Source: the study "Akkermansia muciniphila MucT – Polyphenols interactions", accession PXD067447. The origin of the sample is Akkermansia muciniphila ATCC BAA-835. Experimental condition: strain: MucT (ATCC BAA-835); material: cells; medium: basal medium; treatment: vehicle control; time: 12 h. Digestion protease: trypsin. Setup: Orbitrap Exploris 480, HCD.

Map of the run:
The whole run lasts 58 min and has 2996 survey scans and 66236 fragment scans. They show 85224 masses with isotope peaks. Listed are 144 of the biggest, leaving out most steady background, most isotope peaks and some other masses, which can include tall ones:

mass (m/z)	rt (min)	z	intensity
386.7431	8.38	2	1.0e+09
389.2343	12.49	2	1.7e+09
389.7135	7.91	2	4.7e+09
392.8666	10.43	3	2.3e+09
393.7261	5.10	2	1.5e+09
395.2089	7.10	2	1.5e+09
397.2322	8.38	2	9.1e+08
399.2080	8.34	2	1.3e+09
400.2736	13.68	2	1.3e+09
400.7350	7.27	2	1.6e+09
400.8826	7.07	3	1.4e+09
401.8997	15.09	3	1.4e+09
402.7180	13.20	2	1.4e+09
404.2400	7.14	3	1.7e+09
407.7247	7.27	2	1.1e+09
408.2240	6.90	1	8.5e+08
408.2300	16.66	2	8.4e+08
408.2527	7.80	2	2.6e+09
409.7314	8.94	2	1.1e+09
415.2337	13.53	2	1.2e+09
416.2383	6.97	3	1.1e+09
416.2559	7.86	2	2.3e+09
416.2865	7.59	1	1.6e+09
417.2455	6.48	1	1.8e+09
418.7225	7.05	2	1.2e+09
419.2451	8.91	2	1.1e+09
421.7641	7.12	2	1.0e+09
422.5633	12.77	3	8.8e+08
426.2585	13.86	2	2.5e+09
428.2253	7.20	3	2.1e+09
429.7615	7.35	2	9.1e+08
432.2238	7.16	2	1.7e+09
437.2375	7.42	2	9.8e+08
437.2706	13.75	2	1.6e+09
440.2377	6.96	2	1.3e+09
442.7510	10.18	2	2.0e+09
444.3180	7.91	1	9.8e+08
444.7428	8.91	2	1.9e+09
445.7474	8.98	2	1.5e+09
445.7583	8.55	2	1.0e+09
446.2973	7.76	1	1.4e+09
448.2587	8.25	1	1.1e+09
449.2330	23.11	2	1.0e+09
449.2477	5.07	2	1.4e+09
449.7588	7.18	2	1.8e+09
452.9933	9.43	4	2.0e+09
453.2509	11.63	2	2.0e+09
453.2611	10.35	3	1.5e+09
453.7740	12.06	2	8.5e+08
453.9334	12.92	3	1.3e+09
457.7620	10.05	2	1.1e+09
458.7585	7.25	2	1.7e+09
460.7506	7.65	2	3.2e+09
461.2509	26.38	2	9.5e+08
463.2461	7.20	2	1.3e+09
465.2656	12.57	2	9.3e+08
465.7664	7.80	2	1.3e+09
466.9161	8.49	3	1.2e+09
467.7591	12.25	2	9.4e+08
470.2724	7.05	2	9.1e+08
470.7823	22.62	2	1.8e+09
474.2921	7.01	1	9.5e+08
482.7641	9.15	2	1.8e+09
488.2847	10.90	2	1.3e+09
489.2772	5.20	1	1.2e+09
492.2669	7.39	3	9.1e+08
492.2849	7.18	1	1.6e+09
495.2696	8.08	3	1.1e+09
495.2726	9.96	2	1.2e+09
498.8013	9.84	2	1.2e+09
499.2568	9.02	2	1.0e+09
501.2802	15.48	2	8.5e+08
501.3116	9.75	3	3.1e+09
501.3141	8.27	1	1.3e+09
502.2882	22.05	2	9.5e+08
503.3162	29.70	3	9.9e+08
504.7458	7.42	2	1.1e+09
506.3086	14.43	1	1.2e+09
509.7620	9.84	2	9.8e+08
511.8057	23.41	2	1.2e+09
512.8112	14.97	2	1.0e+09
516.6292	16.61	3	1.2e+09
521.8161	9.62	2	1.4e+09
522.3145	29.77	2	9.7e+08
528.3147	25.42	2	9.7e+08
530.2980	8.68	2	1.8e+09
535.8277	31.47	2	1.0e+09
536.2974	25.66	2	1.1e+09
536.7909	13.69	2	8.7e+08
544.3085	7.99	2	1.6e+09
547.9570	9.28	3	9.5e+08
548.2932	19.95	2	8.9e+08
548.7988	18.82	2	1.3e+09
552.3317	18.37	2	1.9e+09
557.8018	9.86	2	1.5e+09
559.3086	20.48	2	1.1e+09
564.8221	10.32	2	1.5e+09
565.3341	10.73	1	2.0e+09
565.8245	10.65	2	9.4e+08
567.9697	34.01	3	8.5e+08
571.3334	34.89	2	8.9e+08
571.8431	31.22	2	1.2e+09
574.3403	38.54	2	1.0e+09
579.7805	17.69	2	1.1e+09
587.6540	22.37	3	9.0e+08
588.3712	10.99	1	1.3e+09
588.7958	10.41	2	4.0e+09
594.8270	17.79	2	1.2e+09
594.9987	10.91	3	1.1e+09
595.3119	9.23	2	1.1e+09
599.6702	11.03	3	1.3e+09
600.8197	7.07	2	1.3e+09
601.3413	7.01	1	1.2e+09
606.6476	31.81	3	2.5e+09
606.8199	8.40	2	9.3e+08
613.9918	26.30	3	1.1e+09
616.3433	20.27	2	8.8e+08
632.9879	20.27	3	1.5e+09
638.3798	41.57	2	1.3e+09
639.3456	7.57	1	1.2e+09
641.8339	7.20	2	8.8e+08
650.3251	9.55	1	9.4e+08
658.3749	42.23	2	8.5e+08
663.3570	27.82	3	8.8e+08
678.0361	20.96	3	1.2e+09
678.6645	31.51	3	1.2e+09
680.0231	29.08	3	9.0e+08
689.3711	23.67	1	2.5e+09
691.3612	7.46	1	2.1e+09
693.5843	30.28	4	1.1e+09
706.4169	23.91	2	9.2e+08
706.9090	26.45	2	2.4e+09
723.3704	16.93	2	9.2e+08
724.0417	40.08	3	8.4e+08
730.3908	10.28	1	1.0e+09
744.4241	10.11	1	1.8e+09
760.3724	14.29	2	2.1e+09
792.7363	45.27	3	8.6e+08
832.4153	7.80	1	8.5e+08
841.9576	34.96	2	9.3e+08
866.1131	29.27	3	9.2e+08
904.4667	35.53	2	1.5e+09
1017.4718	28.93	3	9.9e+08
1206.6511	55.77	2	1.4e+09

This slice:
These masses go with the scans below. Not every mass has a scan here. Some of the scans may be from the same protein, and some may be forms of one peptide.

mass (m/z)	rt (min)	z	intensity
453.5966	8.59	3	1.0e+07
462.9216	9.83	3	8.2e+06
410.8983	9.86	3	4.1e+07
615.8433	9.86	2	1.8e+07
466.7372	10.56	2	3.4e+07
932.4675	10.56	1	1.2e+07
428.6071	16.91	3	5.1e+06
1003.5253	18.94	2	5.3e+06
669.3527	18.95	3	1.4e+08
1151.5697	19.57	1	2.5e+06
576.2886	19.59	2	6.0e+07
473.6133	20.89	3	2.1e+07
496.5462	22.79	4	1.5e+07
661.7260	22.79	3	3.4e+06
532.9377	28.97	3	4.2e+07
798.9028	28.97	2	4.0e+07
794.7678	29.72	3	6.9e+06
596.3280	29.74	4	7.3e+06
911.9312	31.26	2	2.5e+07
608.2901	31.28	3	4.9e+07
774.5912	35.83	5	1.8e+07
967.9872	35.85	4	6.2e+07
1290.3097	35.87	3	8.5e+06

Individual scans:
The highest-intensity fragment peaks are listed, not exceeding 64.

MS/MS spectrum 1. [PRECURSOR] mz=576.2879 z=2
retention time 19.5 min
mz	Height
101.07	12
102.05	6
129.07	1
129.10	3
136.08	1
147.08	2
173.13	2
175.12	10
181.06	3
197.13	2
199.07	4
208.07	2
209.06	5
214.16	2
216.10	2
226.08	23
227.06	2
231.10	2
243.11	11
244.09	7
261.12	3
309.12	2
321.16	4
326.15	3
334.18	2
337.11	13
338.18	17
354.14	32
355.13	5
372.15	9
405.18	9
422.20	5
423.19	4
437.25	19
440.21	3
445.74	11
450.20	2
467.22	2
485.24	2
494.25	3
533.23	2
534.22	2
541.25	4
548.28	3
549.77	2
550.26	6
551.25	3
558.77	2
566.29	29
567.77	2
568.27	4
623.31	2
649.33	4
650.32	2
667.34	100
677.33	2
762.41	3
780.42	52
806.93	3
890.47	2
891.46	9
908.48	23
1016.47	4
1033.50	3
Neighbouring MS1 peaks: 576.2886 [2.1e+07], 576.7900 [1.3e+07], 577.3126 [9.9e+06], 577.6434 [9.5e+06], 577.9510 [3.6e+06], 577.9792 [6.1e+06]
Possible peptides: {"ENQLTEVYR": "99%"}
Fragment matches: 175.12 (y1) | 338.18 (y2) | 437.25 (y3) | 566.29 (y4) | 667.34 (y5) | 334.18 (y5^2+) | 780.42 (y6) | 908.48 (y7) | 244.09 (b2) | 372.15 (b3) | 485.24 (b4) | 321.16 (y2-NH3) | 548.28 (y4-H2O) | 649.33 (y5-H2O) | 650.32 (y5-NH3) | 762.41 (y6-H2O) | 890.47 (y7-H2O) | 891.46 (y7-NH3) | 445.74 (y7-H2O^2+) | 226.08 (b2-H2O) | 227.06 (b2-NH3) | 354.14 (b3-H2O) | 355.13 (b3-NH3) | 467.22 (b4-H2O) | 568.27 (b5-H2O) | 102.05 (a1) | 216.10 (a2) | 567.77 (precursor-NH3^2+) | 231.10 (internal-TE) | 243.11 (internal-NQ) | 101.07 (Imm-Q) | 136.08 (Imm-Y)

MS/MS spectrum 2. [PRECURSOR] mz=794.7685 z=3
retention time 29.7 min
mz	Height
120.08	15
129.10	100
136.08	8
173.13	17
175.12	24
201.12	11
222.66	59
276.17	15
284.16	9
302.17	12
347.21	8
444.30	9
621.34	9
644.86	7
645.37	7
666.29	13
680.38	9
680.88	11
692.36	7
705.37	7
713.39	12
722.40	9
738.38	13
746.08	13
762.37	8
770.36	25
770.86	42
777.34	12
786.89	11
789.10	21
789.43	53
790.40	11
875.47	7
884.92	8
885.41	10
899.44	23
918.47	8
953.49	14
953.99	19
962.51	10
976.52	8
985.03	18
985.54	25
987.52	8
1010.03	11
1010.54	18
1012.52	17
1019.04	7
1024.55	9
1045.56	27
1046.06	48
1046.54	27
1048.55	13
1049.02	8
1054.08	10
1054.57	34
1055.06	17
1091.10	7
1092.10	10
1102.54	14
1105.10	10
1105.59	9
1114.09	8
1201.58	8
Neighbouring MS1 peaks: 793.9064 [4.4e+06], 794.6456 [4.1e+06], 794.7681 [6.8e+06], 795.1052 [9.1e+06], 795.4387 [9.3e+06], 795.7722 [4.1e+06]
Possible peptides: {"FKALAVRNPYQAMAVYDRLR": "90%"}
Fragment matches: 175.12 (y1) | 444.30 (y3) | 222.66 (y3^2+) | 722.40 (y5) | 276.17 (b2) | 347.21 (b3) | 644.86 (b11^2+) | 680.38 (b12^2+) | 705.37 (y5-NH3) | 875.47 (y7-NH3) | 953.49 (y16-NH3^2+) | 1010.03 (y17-NH3^2+) | 120.08 (Imm-F) | 136.08 (Imm-Y) | 680.88 (b12^2+ M+1) | 953.99 (y16-NH3^2+ M+1) | 1010.54 (y17-NH3^2+ M+1)

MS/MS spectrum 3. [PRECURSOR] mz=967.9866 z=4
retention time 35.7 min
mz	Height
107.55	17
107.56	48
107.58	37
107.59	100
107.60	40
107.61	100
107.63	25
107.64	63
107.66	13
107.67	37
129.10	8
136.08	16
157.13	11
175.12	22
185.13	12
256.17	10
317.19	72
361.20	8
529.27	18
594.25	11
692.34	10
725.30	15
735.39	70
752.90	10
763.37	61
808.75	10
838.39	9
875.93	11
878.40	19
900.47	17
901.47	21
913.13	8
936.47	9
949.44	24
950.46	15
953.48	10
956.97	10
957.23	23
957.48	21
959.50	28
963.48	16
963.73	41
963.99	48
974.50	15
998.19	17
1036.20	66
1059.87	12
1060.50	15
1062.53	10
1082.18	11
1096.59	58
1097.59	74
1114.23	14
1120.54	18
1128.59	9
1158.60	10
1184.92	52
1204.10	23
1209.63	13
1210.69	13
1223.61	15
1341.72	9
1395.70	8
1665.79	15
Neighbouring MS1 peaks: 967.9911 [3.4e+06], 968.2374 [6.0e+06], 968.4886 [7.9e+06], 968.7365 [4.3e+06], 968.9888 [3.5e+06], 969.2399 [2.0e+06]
Possible peptides: {"ALAVRNPYQAMAVYDRLRDGYPGSAALADAYPDAAR": "90%"}
Fragment matches: 175.12 (y1) | 317.19 (y3) | 529.27 (y5) | 692.34 (y6) | 763.37 (y7) | 878.40 (y8) | 949.44 (y9) | 1062.53 (y10) | 1665.79 (y17) | 1082.18 (y30^3+) | 185.13 (b2) | 256.17 (b3) | 735.39 (b19^3+) | 808.75 (b21^3+) | 936.47 (b26^3+) | 1036.20 (b29^3+) | 1059.87 (b30^3+) | 1114.23 (b31^3+) | 1184.92 (b33^3+) | 1204.10 (b21-NH3^2+) | 1395.70 (b26-NH3^2+) | 157.13 (a2) | 963.48 (precursor-H2O^4+) | 963.73 (precursor-NH3^4+) | 136.08 (Imm-Y) | 963.99 (precursor-NH3^4+ M+1)

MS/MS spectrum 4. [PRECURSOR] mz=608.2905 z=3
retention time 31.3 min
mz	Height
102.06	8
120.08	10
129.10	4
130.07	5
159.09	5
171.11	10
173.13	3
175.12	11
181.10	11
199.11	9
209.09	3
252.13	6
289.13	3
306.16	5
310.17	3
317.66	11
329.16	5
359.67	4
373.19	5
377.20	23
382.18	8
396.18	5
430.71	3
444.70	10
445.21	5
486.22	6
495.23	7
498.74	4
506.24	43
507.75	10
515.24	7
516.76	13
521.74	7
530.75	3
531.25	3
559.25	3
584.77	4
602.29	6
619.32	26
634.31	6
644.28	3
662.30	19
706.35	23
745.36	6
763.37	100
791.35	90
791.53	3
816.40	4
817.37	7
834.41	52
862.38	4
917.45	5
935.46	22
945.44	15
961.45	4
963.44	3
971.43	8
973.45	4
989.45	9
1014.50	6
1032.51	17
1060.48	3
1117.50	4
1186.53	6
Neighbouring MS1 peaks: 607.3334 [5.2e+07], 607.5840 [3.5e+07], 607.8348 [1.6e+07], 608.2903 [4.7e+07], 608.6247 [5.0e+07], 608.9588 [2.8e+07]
Possible peptides: {"GDRWFEPTAGSLEAMR": "99%"}
Fragment matches: 175.12 (y1) | 306.16 (y2) | 377.20 (y3) | 506.24 (y4) | 619.32 (y5) | 310.17 (y5^2+) | 706.35 (y6) | 763.37 (y7) | 834.41 (y8) | 935.46 (y9) | 1032.51 (y10) | 516.76 (y10^2+) | 329.16 (b3) | 515.24 (b4) | 662.30 (b5) | 791.35 (b6) | 396.18 (b6^2+) | 444.70 (b7^2+) | 989.45 (b8) | 495.23 (b8^2+) | 1060.48 (b9) | 530.75 (b9^2+) | 1117.50 (b10) | 559.25 (b10^2+) | 289.13 (y2-NH3) | 745.36 (y7-H2O) | 373.19 (y7-H2O^2+) | 816.40 (y8-H2O) | 817.37 (y8-NH3) | 917.45 (y9-H2O) | 1014.50 (y10-H2O) | 644.28 (b5-H2O) | 971.43 (b8-H2O) | 486.22 (b8-H2O^2+) | 521.74 (b9-H2O^2+) | 1186.53 (b11-H2O) | 634.31 (a5) | 961.45 (a8) | 602.29 (precursor-H2O^3+) | 171.11 (internal-PT-CO) | 181.10 (internal-PT-H2O) | 199.11 (internal-PT) | 445.21 (internal-LEAM) | 102.06 (Imm-E) | 120.08 (Imm-F) | 159.09 (Imm-W) | 531.25 (b9^2+ M+1)

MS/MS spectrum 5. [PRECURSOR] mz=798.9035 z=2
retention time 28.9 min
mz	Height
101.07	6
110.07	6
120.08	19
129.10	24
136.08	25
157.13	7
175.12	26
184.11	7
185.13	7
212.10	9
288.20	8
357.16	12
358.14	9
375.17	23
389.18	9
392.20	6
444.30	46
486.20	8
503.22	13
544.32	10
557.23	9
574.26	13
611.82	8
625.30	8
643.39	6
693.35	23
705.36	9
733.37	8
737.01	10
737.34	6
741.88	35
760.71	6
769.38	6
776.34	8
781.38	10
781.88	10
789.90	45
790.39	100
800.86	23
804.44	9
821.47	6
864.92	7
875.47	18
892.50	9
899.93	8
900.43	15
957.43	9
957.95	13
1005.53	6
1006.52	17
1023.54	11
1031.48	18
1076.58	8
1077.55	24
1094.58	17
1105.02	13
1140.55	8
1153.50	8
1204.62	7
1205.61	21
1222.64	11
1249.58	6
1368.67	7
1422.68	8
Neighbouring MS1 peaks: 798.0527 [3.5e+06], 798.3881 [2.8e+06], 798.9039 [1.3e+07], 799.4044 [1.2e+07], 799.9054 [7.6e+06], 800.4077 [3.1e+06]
Possible peptides: {"NPYQAMAVYDRLR": "99%"}
Fragment matches: 175.12 (y1) | 288.20 (y2) | 444.30 (y3) | 821.47 (y6) | 892.50 (y7) | 1023.54 (y8) | 1094.58 (y9) | 1222.64 (y10) | 611.82 (y10^2+) | 693.35 (y11^2+) | 741.88 (y12^2+) | 212.10 (b2) | 375.17 (b3) | 503.22 (b4) | 574.26 (b5) | 776.34 (b7) | 1153.50 (b10) | 1422.68 (b12) | 804.44 (y6-NH3) | 875.47 (y7-NH3) | 1005.53 (y8-H2O) | 1006.52 (y8-NH3) | 1076.58 (y9-H2O) | 1077.55 (y9-NH3) | 1204.62 (y10-H2O) | 1205.61 (y10-NH3) | 1368.67 (y11-NH3) | 733.37 (y12-NH3^2+) | 357.16 (b3-H2O) | 358.14 (b3-NH3) | 486.20 (b4-NH3) | 557.23 (b5-NH3) | 184.11 (a2) | 789.90 (precursor-H2O^2+) | 790.39 (precursor-NH3^2+) | 389.18 (internal-PYQ) | 101.07 (Imm-Q) | 136.08 (Imm-Y)

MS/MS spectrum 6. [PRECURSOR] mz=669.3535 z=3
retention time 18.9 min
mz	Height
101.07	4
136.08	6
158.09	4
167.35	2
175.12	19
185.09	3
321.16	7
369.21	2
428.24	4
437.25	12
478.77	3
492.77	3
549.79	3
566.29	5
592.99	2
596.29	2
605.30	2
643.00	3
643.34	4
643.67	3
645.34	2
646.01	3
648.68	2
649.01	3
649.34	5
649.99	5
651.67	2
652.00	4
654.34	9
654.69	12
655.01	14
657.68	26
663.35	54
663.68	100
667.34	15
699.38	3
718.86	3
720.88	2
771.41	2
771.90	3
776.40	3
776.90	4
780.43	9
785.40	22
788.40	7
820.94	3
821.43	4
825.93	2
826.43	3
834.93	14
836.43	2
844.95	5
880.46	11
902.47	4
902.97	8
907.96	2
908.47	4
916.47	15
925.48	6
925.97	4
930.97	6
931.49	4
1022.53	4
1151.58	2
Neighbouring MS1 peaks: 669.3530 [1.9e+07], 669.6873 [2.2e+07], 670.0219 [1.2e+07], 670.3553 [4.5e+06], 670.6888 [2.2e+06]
Compared with scan 1, this peptide measures about 854.48 Da heavier. The peaks in common include scan 1's y1, y3, y4, y5 and y6.
Possible peptides: {"QTAIRERENQLTEVYR": "99%"}
Fragment matches: 175.12 (y1) | 437.25 (y3) | 566.29 (y4) | 667.34 (y5) | 780.43 (y6) | 1022.53 (y8) | 1151.58 (y9) | 654.34 (y10^2+) | 718.86 (y11^2+) | 592.99 (y14^3+) | 699.38 (b6) | 428.24 (b7^2+) | 492.77 (b8^2+) | 549.79 (b9^2+) | 720.88 (b12^2+) | 785.40 (b13^2+) | 834.93 (b14^2+) | 916.47 (b15^2+) | 158.09 (y1-NH3) | 321.16 (y2-NH3) | 649.34 (y5-H2O) | 788.40 (y12-NH3^2+) | 844.95 (y13-NH3^2+) | 880.46 (y14-NH3^2+) | 930.97 (y15-NH3^2+) | 605.30 (b10-NH3^2+) | 776.40 (b13-H2O^2+) | 825.93 (b14-H2O^2+) | 826.43 (b14-NH3^2+) | 907.96 (b15-NH3^2+) | 101.07 (a1) | 663.35 (precursor-H2O^3+) | 663.68 (precursor-NH3^3+) | 136.08 (Imm-Y) | 776.90 (b13-H2O^2+ M+1)

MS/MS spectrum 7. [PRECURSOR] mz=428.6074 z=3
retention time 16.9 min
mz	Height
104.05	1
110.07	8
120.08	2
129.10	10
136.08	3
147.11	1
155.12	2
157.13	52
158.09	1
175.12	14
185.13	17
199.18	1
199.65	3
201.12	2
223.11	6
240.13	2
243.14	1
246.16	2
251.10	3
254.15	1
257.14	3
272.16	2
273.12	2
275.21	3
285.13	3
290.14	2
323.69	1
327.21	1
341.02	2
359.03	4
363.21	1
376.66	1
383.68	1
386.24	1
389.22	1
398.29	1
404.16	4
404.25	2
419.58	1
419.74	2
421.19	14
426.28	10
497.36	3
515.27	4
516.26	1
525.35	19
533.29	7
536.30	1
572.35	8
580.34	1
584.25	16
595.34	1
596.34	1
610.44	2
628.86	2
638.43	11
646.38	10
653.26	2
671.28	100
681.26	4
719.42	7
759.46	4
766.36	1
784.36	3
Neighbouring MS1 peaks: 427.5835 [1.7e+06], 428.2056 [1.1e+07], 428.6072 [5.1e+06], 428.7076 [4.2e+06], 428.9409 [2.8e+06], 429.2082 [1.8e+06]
Possible peptides: {"ARVVVLLEEKK": "99%"}
Fragment matches: 147.11 (y1) | 275.21 (y2) | 404.25 (y3) | 533.29 (y4) | 646.38 (y5) | 323.69 (y5^2+) | 759.46 (y6) | 327.21 (b3) | 426.28 (b4) | 525.35 (b5) | 638.43 (b6) | 129.10 (y1-H2O) | 386.24 (y3-H2O) | 516.26 (y4-NH3) | 398.29 (a4) | 497.36 (a5) | 610.44 (a6)
Further peaks fit a co-eluting peptide: ALSYMDR (2+), giving 175.12 (y1) | 185.13 (b2) | 272.16 (b3) | 290.14 (y2) | 421.19 (y3) | 584.25 (y4) | 671.28 (y5) | 784.36 (y6)

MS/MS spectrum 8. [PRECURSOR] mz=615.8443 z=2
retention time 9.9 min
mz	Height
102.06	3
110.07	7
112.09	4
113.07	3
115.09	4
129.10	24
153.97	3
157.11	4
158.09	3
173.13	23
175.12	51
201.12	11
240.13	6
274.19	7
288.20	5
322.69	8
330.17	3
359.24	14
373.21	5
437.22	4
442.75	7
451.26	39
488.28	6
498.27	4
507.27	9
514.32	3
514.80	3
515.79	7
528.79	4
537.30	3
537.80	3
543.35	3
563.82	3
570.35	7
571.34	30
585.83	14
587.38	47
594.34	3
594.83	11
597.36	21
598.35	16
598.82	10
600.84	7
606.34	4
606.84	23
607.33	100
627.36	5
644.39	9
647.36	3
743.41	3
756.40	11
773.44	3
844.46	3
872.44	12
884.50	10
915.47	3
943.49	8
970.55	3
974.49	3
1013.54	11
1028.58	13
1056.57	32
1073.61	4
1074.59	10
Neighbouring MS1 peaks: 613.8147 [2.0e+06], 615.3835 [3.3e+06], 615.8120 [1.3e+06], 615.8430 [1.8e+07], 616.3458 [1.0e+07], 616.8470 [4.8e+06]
Possible peptides: {"SLEKEREALR": "99%"}
Fragment matches: 175.12 (y1) | 288.20 (y2) | 359.24 (y3) | 488.28 (y4) | 644.39 (y5) | 322.69 (y5^2+) | 773.44 (y6) | 451.26 (y7^2+) | 515.79 (y8^2+) | 201.12 (b2) | 330.17 (b3) | 743.41 (b6) | 872.44 (b7) | 943.49 (b8) | 1056.57 (b9) | 528.79 (b9^2+) | 157.11 (y1-H2O) | 158.09 (y1-NH3) | 627.36 (y5-NH3) | 756.40 (y6-NH3) | 884.50 (y7-NH3) | 442.75 (y7-NH3^2+) | 1013.54 (y8-NH3) | 507.27 (y8-NH3^2+) | 563.82 (y9-NH3^2+) | 173.13 (a2) | 1028.58 (a9) | 606.84 (precursor-H2O^2+) | 607.33 (precursor-NH3^2+) | 102.06 (Imm-E) | 112.09 (Imm-R-NH3)

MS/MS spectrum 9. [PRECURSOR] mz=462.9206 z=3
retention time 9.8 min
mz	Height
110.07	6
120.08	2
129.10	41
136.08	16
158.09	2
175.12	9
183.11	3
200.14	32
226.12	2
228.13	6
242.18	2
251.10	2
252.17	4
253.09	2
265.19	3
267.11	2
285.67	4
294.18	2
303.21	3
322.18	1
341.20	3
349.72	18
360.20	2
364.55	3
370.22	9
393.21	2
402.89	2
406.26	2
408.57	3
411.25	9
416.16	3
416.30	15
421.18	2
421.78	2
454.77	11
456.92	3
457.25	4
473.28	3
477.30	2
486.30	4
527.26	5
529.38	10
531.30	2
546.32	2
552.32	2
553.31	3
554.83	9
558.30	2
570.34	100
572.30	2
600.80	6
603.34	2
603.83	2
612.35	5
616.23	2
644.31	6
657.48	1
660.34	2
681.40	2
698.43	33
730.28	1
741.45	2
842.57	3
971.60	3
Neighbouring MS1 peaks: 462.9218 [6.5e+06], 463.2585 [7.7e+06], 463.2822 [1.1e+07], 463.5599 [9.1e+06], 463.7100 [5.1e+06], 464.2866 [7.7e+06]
Possible peptides: {"YDHEANKLLKR": "99%"}
Fragment matches: 175.12 (y1) | 303.21 (y2) | 416.30 (y3) | 529.38 (y4) | 265.19 (y4^2+) | 657.48 (y5) | 842.57 (y7) | 421.78 (y7^2+) | 971.60 (y8) | 486.30 (y8^2+) | 554.83 (y9^2+) | 370.22 (y9^3+) | 612.35 (y10^2+) | 408.57 (y10^3+) | 416.16 (b3) | 616.23 (b5) | 730.28 (b6) | 158.09 (y1-NH3) | 200.14 (y3-NH3^2+) | 477.30 (y8-H2O^2+) | 546.32 (y9-NH3^2+) | 603.34 (y10-H2O^2+) | 603.83 (y10-NH3^2+) | 421.18 (b7-NH3^2+) | 251.10 (a2) | 456.92 (precursor-H2O^3+) | 457.25 (precursor-NH3^3+) | 110.07 (Imm-H) | 136.08 (Imm-Y)

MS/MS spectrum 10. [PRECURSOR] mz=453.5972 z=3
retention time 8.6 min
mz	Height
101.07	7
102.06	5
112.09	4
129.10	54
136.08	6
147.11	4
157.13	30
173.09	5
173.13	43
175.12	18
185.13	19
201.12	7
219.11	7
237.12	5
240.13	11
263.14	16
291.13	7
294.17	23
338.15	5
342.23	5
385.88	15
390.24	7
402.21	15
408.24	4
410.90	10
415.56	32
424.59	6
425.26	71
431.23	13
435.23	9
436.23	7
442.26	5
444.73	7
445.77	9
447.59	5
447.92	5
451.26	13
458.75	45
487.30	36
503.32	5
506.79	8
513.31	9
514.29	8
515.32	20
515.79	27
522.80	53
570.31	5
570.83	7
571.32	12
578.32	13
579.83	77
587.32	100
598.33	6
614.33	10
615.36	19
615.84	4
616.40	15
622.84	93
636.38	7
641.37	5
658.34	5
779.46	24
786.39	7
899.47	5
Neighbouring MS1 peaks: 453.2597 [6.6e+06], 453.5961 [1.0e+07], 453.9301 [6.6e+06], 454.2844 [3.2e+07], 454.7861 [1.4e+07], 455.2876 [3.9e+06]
Against scan 8, this peptide measures about 128.10 Da heavier. Shared peaks include scan 8's b2. Moved by the same mass, divided by the ion's charge: scan 8's y7^2+ to 515.32 (y8^2+ here), y8^2+ to 579.83 (y9^2+ here).
Possible peptides: {"SLEKEREALRK": "99%"}
Fragment matches: 147.11 (y1) | 451.26 (y7^2+) | 515.32 (y8^2+) | 579.83 (y9^2+) | 636.38 (y10^2+) | 424.59 (y10^3+) | 201.12 (b2) | 129.10 (y1-H2O) | 442.26 (y7-H2O^2+) | 570.83 (y9-H2O^2+) | 571.32 (y9-NH3^2+) | 598.33 (b10-NH3^2+) | 173.13 (a2) | 447.59 (precursor-H2O^3+) | 447.92 (precursor-NH3^3+) | 102.06 (Imm-E) | 112.09 (Imm-R-NH3)
Further peaks fit a co-eluting peptide: KYLLKDK (2+), giving 390.24 (y3) | 503.32 (y4) | 616.40 (y5) | 779.46 (y6)

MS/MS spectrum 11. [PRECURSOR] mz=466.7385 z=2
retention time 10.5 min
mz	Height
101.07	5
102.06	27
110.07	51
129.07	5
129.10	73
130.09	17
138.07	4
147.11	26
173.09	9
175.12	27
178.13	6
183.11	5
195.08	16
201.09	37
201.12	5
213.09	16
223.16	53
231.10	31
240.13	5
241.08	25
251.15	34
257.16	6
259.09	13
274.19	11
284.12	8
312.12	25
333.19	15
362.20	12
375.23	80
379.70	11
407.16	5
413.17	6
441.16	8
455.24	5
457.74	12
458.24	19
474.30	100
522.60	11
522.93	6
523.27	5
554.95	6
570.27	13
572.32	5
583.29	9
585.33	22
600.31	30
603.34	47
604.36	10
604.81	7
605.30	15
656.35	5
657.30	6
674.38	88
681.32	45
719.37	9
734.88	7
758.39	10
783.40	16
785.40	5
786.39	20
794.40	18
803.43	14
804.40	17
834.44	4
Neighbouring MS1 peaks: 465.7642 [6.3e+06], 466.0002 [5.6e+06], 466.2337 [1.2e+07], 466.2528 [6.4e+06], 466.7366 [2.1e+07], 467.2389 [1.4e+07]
Possible peptides: {"EEAEVTVR": "99%"}
Fragment matches: 175.12 (y1) | 274.19 (y2) | 375.23 (y3) | 474.30 (y4) | 603.34 (y5) | 674.38 (y6) | 803.43 (y7) | 259.09 (b2) | 257.16 (y2-NH3) | 585.33 (y5-H2O) | 241.08 (b2-H2O) | 312.12 (b3-H2O) | 441.16 (b4-H2O) | 102.06 (a1) | 231.10 (a2) | 173.09 (internal-EA-CO) | 183.11 (internal-VT-H2O) | 201.09 (internal-EA) | 201.12 (internal-VT)

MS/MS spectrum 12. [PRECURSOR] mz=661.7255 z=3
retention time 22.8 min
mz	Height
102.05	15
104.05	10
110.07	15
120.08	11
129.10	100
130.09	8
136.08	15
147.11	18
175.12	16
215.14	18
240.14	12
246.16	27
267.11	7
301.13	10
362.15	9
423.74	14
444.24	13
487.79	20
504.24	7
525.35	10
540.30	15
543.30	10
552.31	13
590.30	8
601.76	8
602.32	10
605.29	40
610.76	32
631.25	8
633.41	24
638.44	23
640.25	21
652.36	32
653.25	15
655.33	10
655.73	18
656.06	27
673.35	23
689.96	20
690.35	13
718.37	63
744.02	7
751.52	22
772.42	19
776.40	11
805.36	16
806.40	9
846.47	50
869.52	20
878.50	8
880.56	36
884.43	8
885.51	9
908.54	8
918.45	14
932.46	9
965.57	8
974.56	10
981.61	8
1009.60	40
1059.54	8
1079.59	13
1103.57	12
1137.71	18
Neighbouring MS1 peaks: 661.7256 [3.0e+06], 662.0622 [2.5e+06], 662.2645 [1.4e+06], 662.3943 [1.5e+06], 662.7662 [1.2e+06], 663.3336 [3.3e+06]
Relative to scan 7, this peptide measures about 699.35 Da heavier. Recurring here: that scan's b5 and b6. Shifted by that mass: scan 7's y1 to 846.47 (y7 here), y2 to 974.56 (y8 here).
Possible peptides: {"ARVVVLLEEKKLTEEAR": "99%"}
Fragment matches: 175.12 (y1) | 246.16 (y2) | 504.24 (y4) | 605.29 (y5) | 718.37 (y6) | 846.47 (y7) | 423.74 (y7^2+) | 974.56 (y8) | 487.79 (y8^2+) | 552.31 (y9^2+) | 878.50 (y15^2+) | 525.35 (b5) | 638.44 (b6) | 751.52 (b7) | 880.56 (b8) | 1009.60 (b9) | 1137.71 (b10) | 633.41 (b11^2+) | 869.52 (b15^2+) | 543.30 (y9-H2O^2+) | 981.61 (a9) | 655.73 (precursor-H2O^3+) | 656.06 (precursor-NH3^3+) | 215.14 (internal-LT) | 102.05 (Imm-E)

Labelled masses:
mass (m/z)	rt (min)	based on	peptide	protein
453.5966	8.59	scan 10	SLEKEREALRK	Uncharacterized protein (B2UL22)
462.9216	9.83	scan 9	YDHEANKLLKR	Uncharacterized protein (B2UL22)
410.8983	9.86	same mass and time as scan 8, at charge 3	SLEKEREALR	Uncharacterized protein (B2UL22)
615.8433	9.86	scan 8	SLEKEREALR	Uncharacterized protein (B2UL22)
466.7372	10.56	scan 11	EEAEVTVR	Uncharacterized protein (B2UL22)
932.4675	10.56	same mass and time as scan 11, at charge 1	EEAEVTVR	Uncharacterized protein (B2UL22)
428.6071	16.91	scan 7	ARVVVLLEEKK	Uncharacterized protein (B2UL22)
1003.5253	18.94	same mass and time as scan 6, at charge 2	QTAIRERENQLTEVYR	Uncharacterized protein (B2UL22)
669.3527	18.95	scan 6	QTAIRERENQLTEVYR	Uncharacterized protein (B2UL22)
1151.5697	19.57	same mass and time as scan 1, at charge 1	ENQLTEVYR	Uncharacterized protein (B2UL22)
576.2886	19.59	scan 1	ENQLTEVYR	Uncharacterized protein (B2UL22)
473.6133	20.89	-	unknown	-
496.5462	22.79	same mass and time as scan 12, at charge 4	ARVVVLLEEKKLTEEAR	Uncharacterized protein (B2UL22)
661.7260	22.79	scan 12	ARVVVLLEEKKLTEEAR	Uncharacterized protein (B2UL22)
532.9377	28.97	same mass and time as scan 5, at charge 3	NPYQAMAVYDRLR	Uncharacterized protein (B2UL22)
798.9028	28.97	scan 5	NPYQAMAVYDRLR	Uncharacterized protein (B2UL22)
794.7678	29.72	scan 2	FKALAVRNPYQAMAVYDRLR	Uncharacterized protein (B2UL22)
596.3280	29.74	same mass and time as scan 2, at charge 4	FKALAVRNPYQAMAVYDRLR	Uncharacterized protein (B2UL22)
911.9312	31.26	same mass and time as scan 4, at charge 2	GDRWFEPTAGSLEAMR	Uncharacterized protein (B2UL22)
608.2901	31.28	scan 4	GDRWFEPTAGSLEAMR	Uncharacterized protein (B2UL22)
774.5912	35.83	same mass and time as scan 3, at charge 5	ALAVRNPYQAMAVYDRLRDGYPGSAALADAYPDAAR	Uncharacterized protein (B2UL22)
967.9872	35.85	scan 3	ALAVRNPYQAMAVYDRLRDGYPGSAALADAYPDAAR	Uncharacterized protein (B2UL22)
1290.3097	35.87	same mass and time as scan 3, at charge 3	ALAVRNPYQAMAVYDRLRDGYPGSAALADAYPDAAR	Uncharacterized protein (B2UL22)

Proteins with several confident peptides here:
- Scans 1, 2, 3, 4, 5, 6, 7, 8, 9, 10, 11 and 12: 12 peptides of Uncharacterized protein (Amuc_1473, B2UL22). These scans cover residues 122-138, 145-152, 155-203, 222-232, 259-274 and 284-299 of its 408 residues.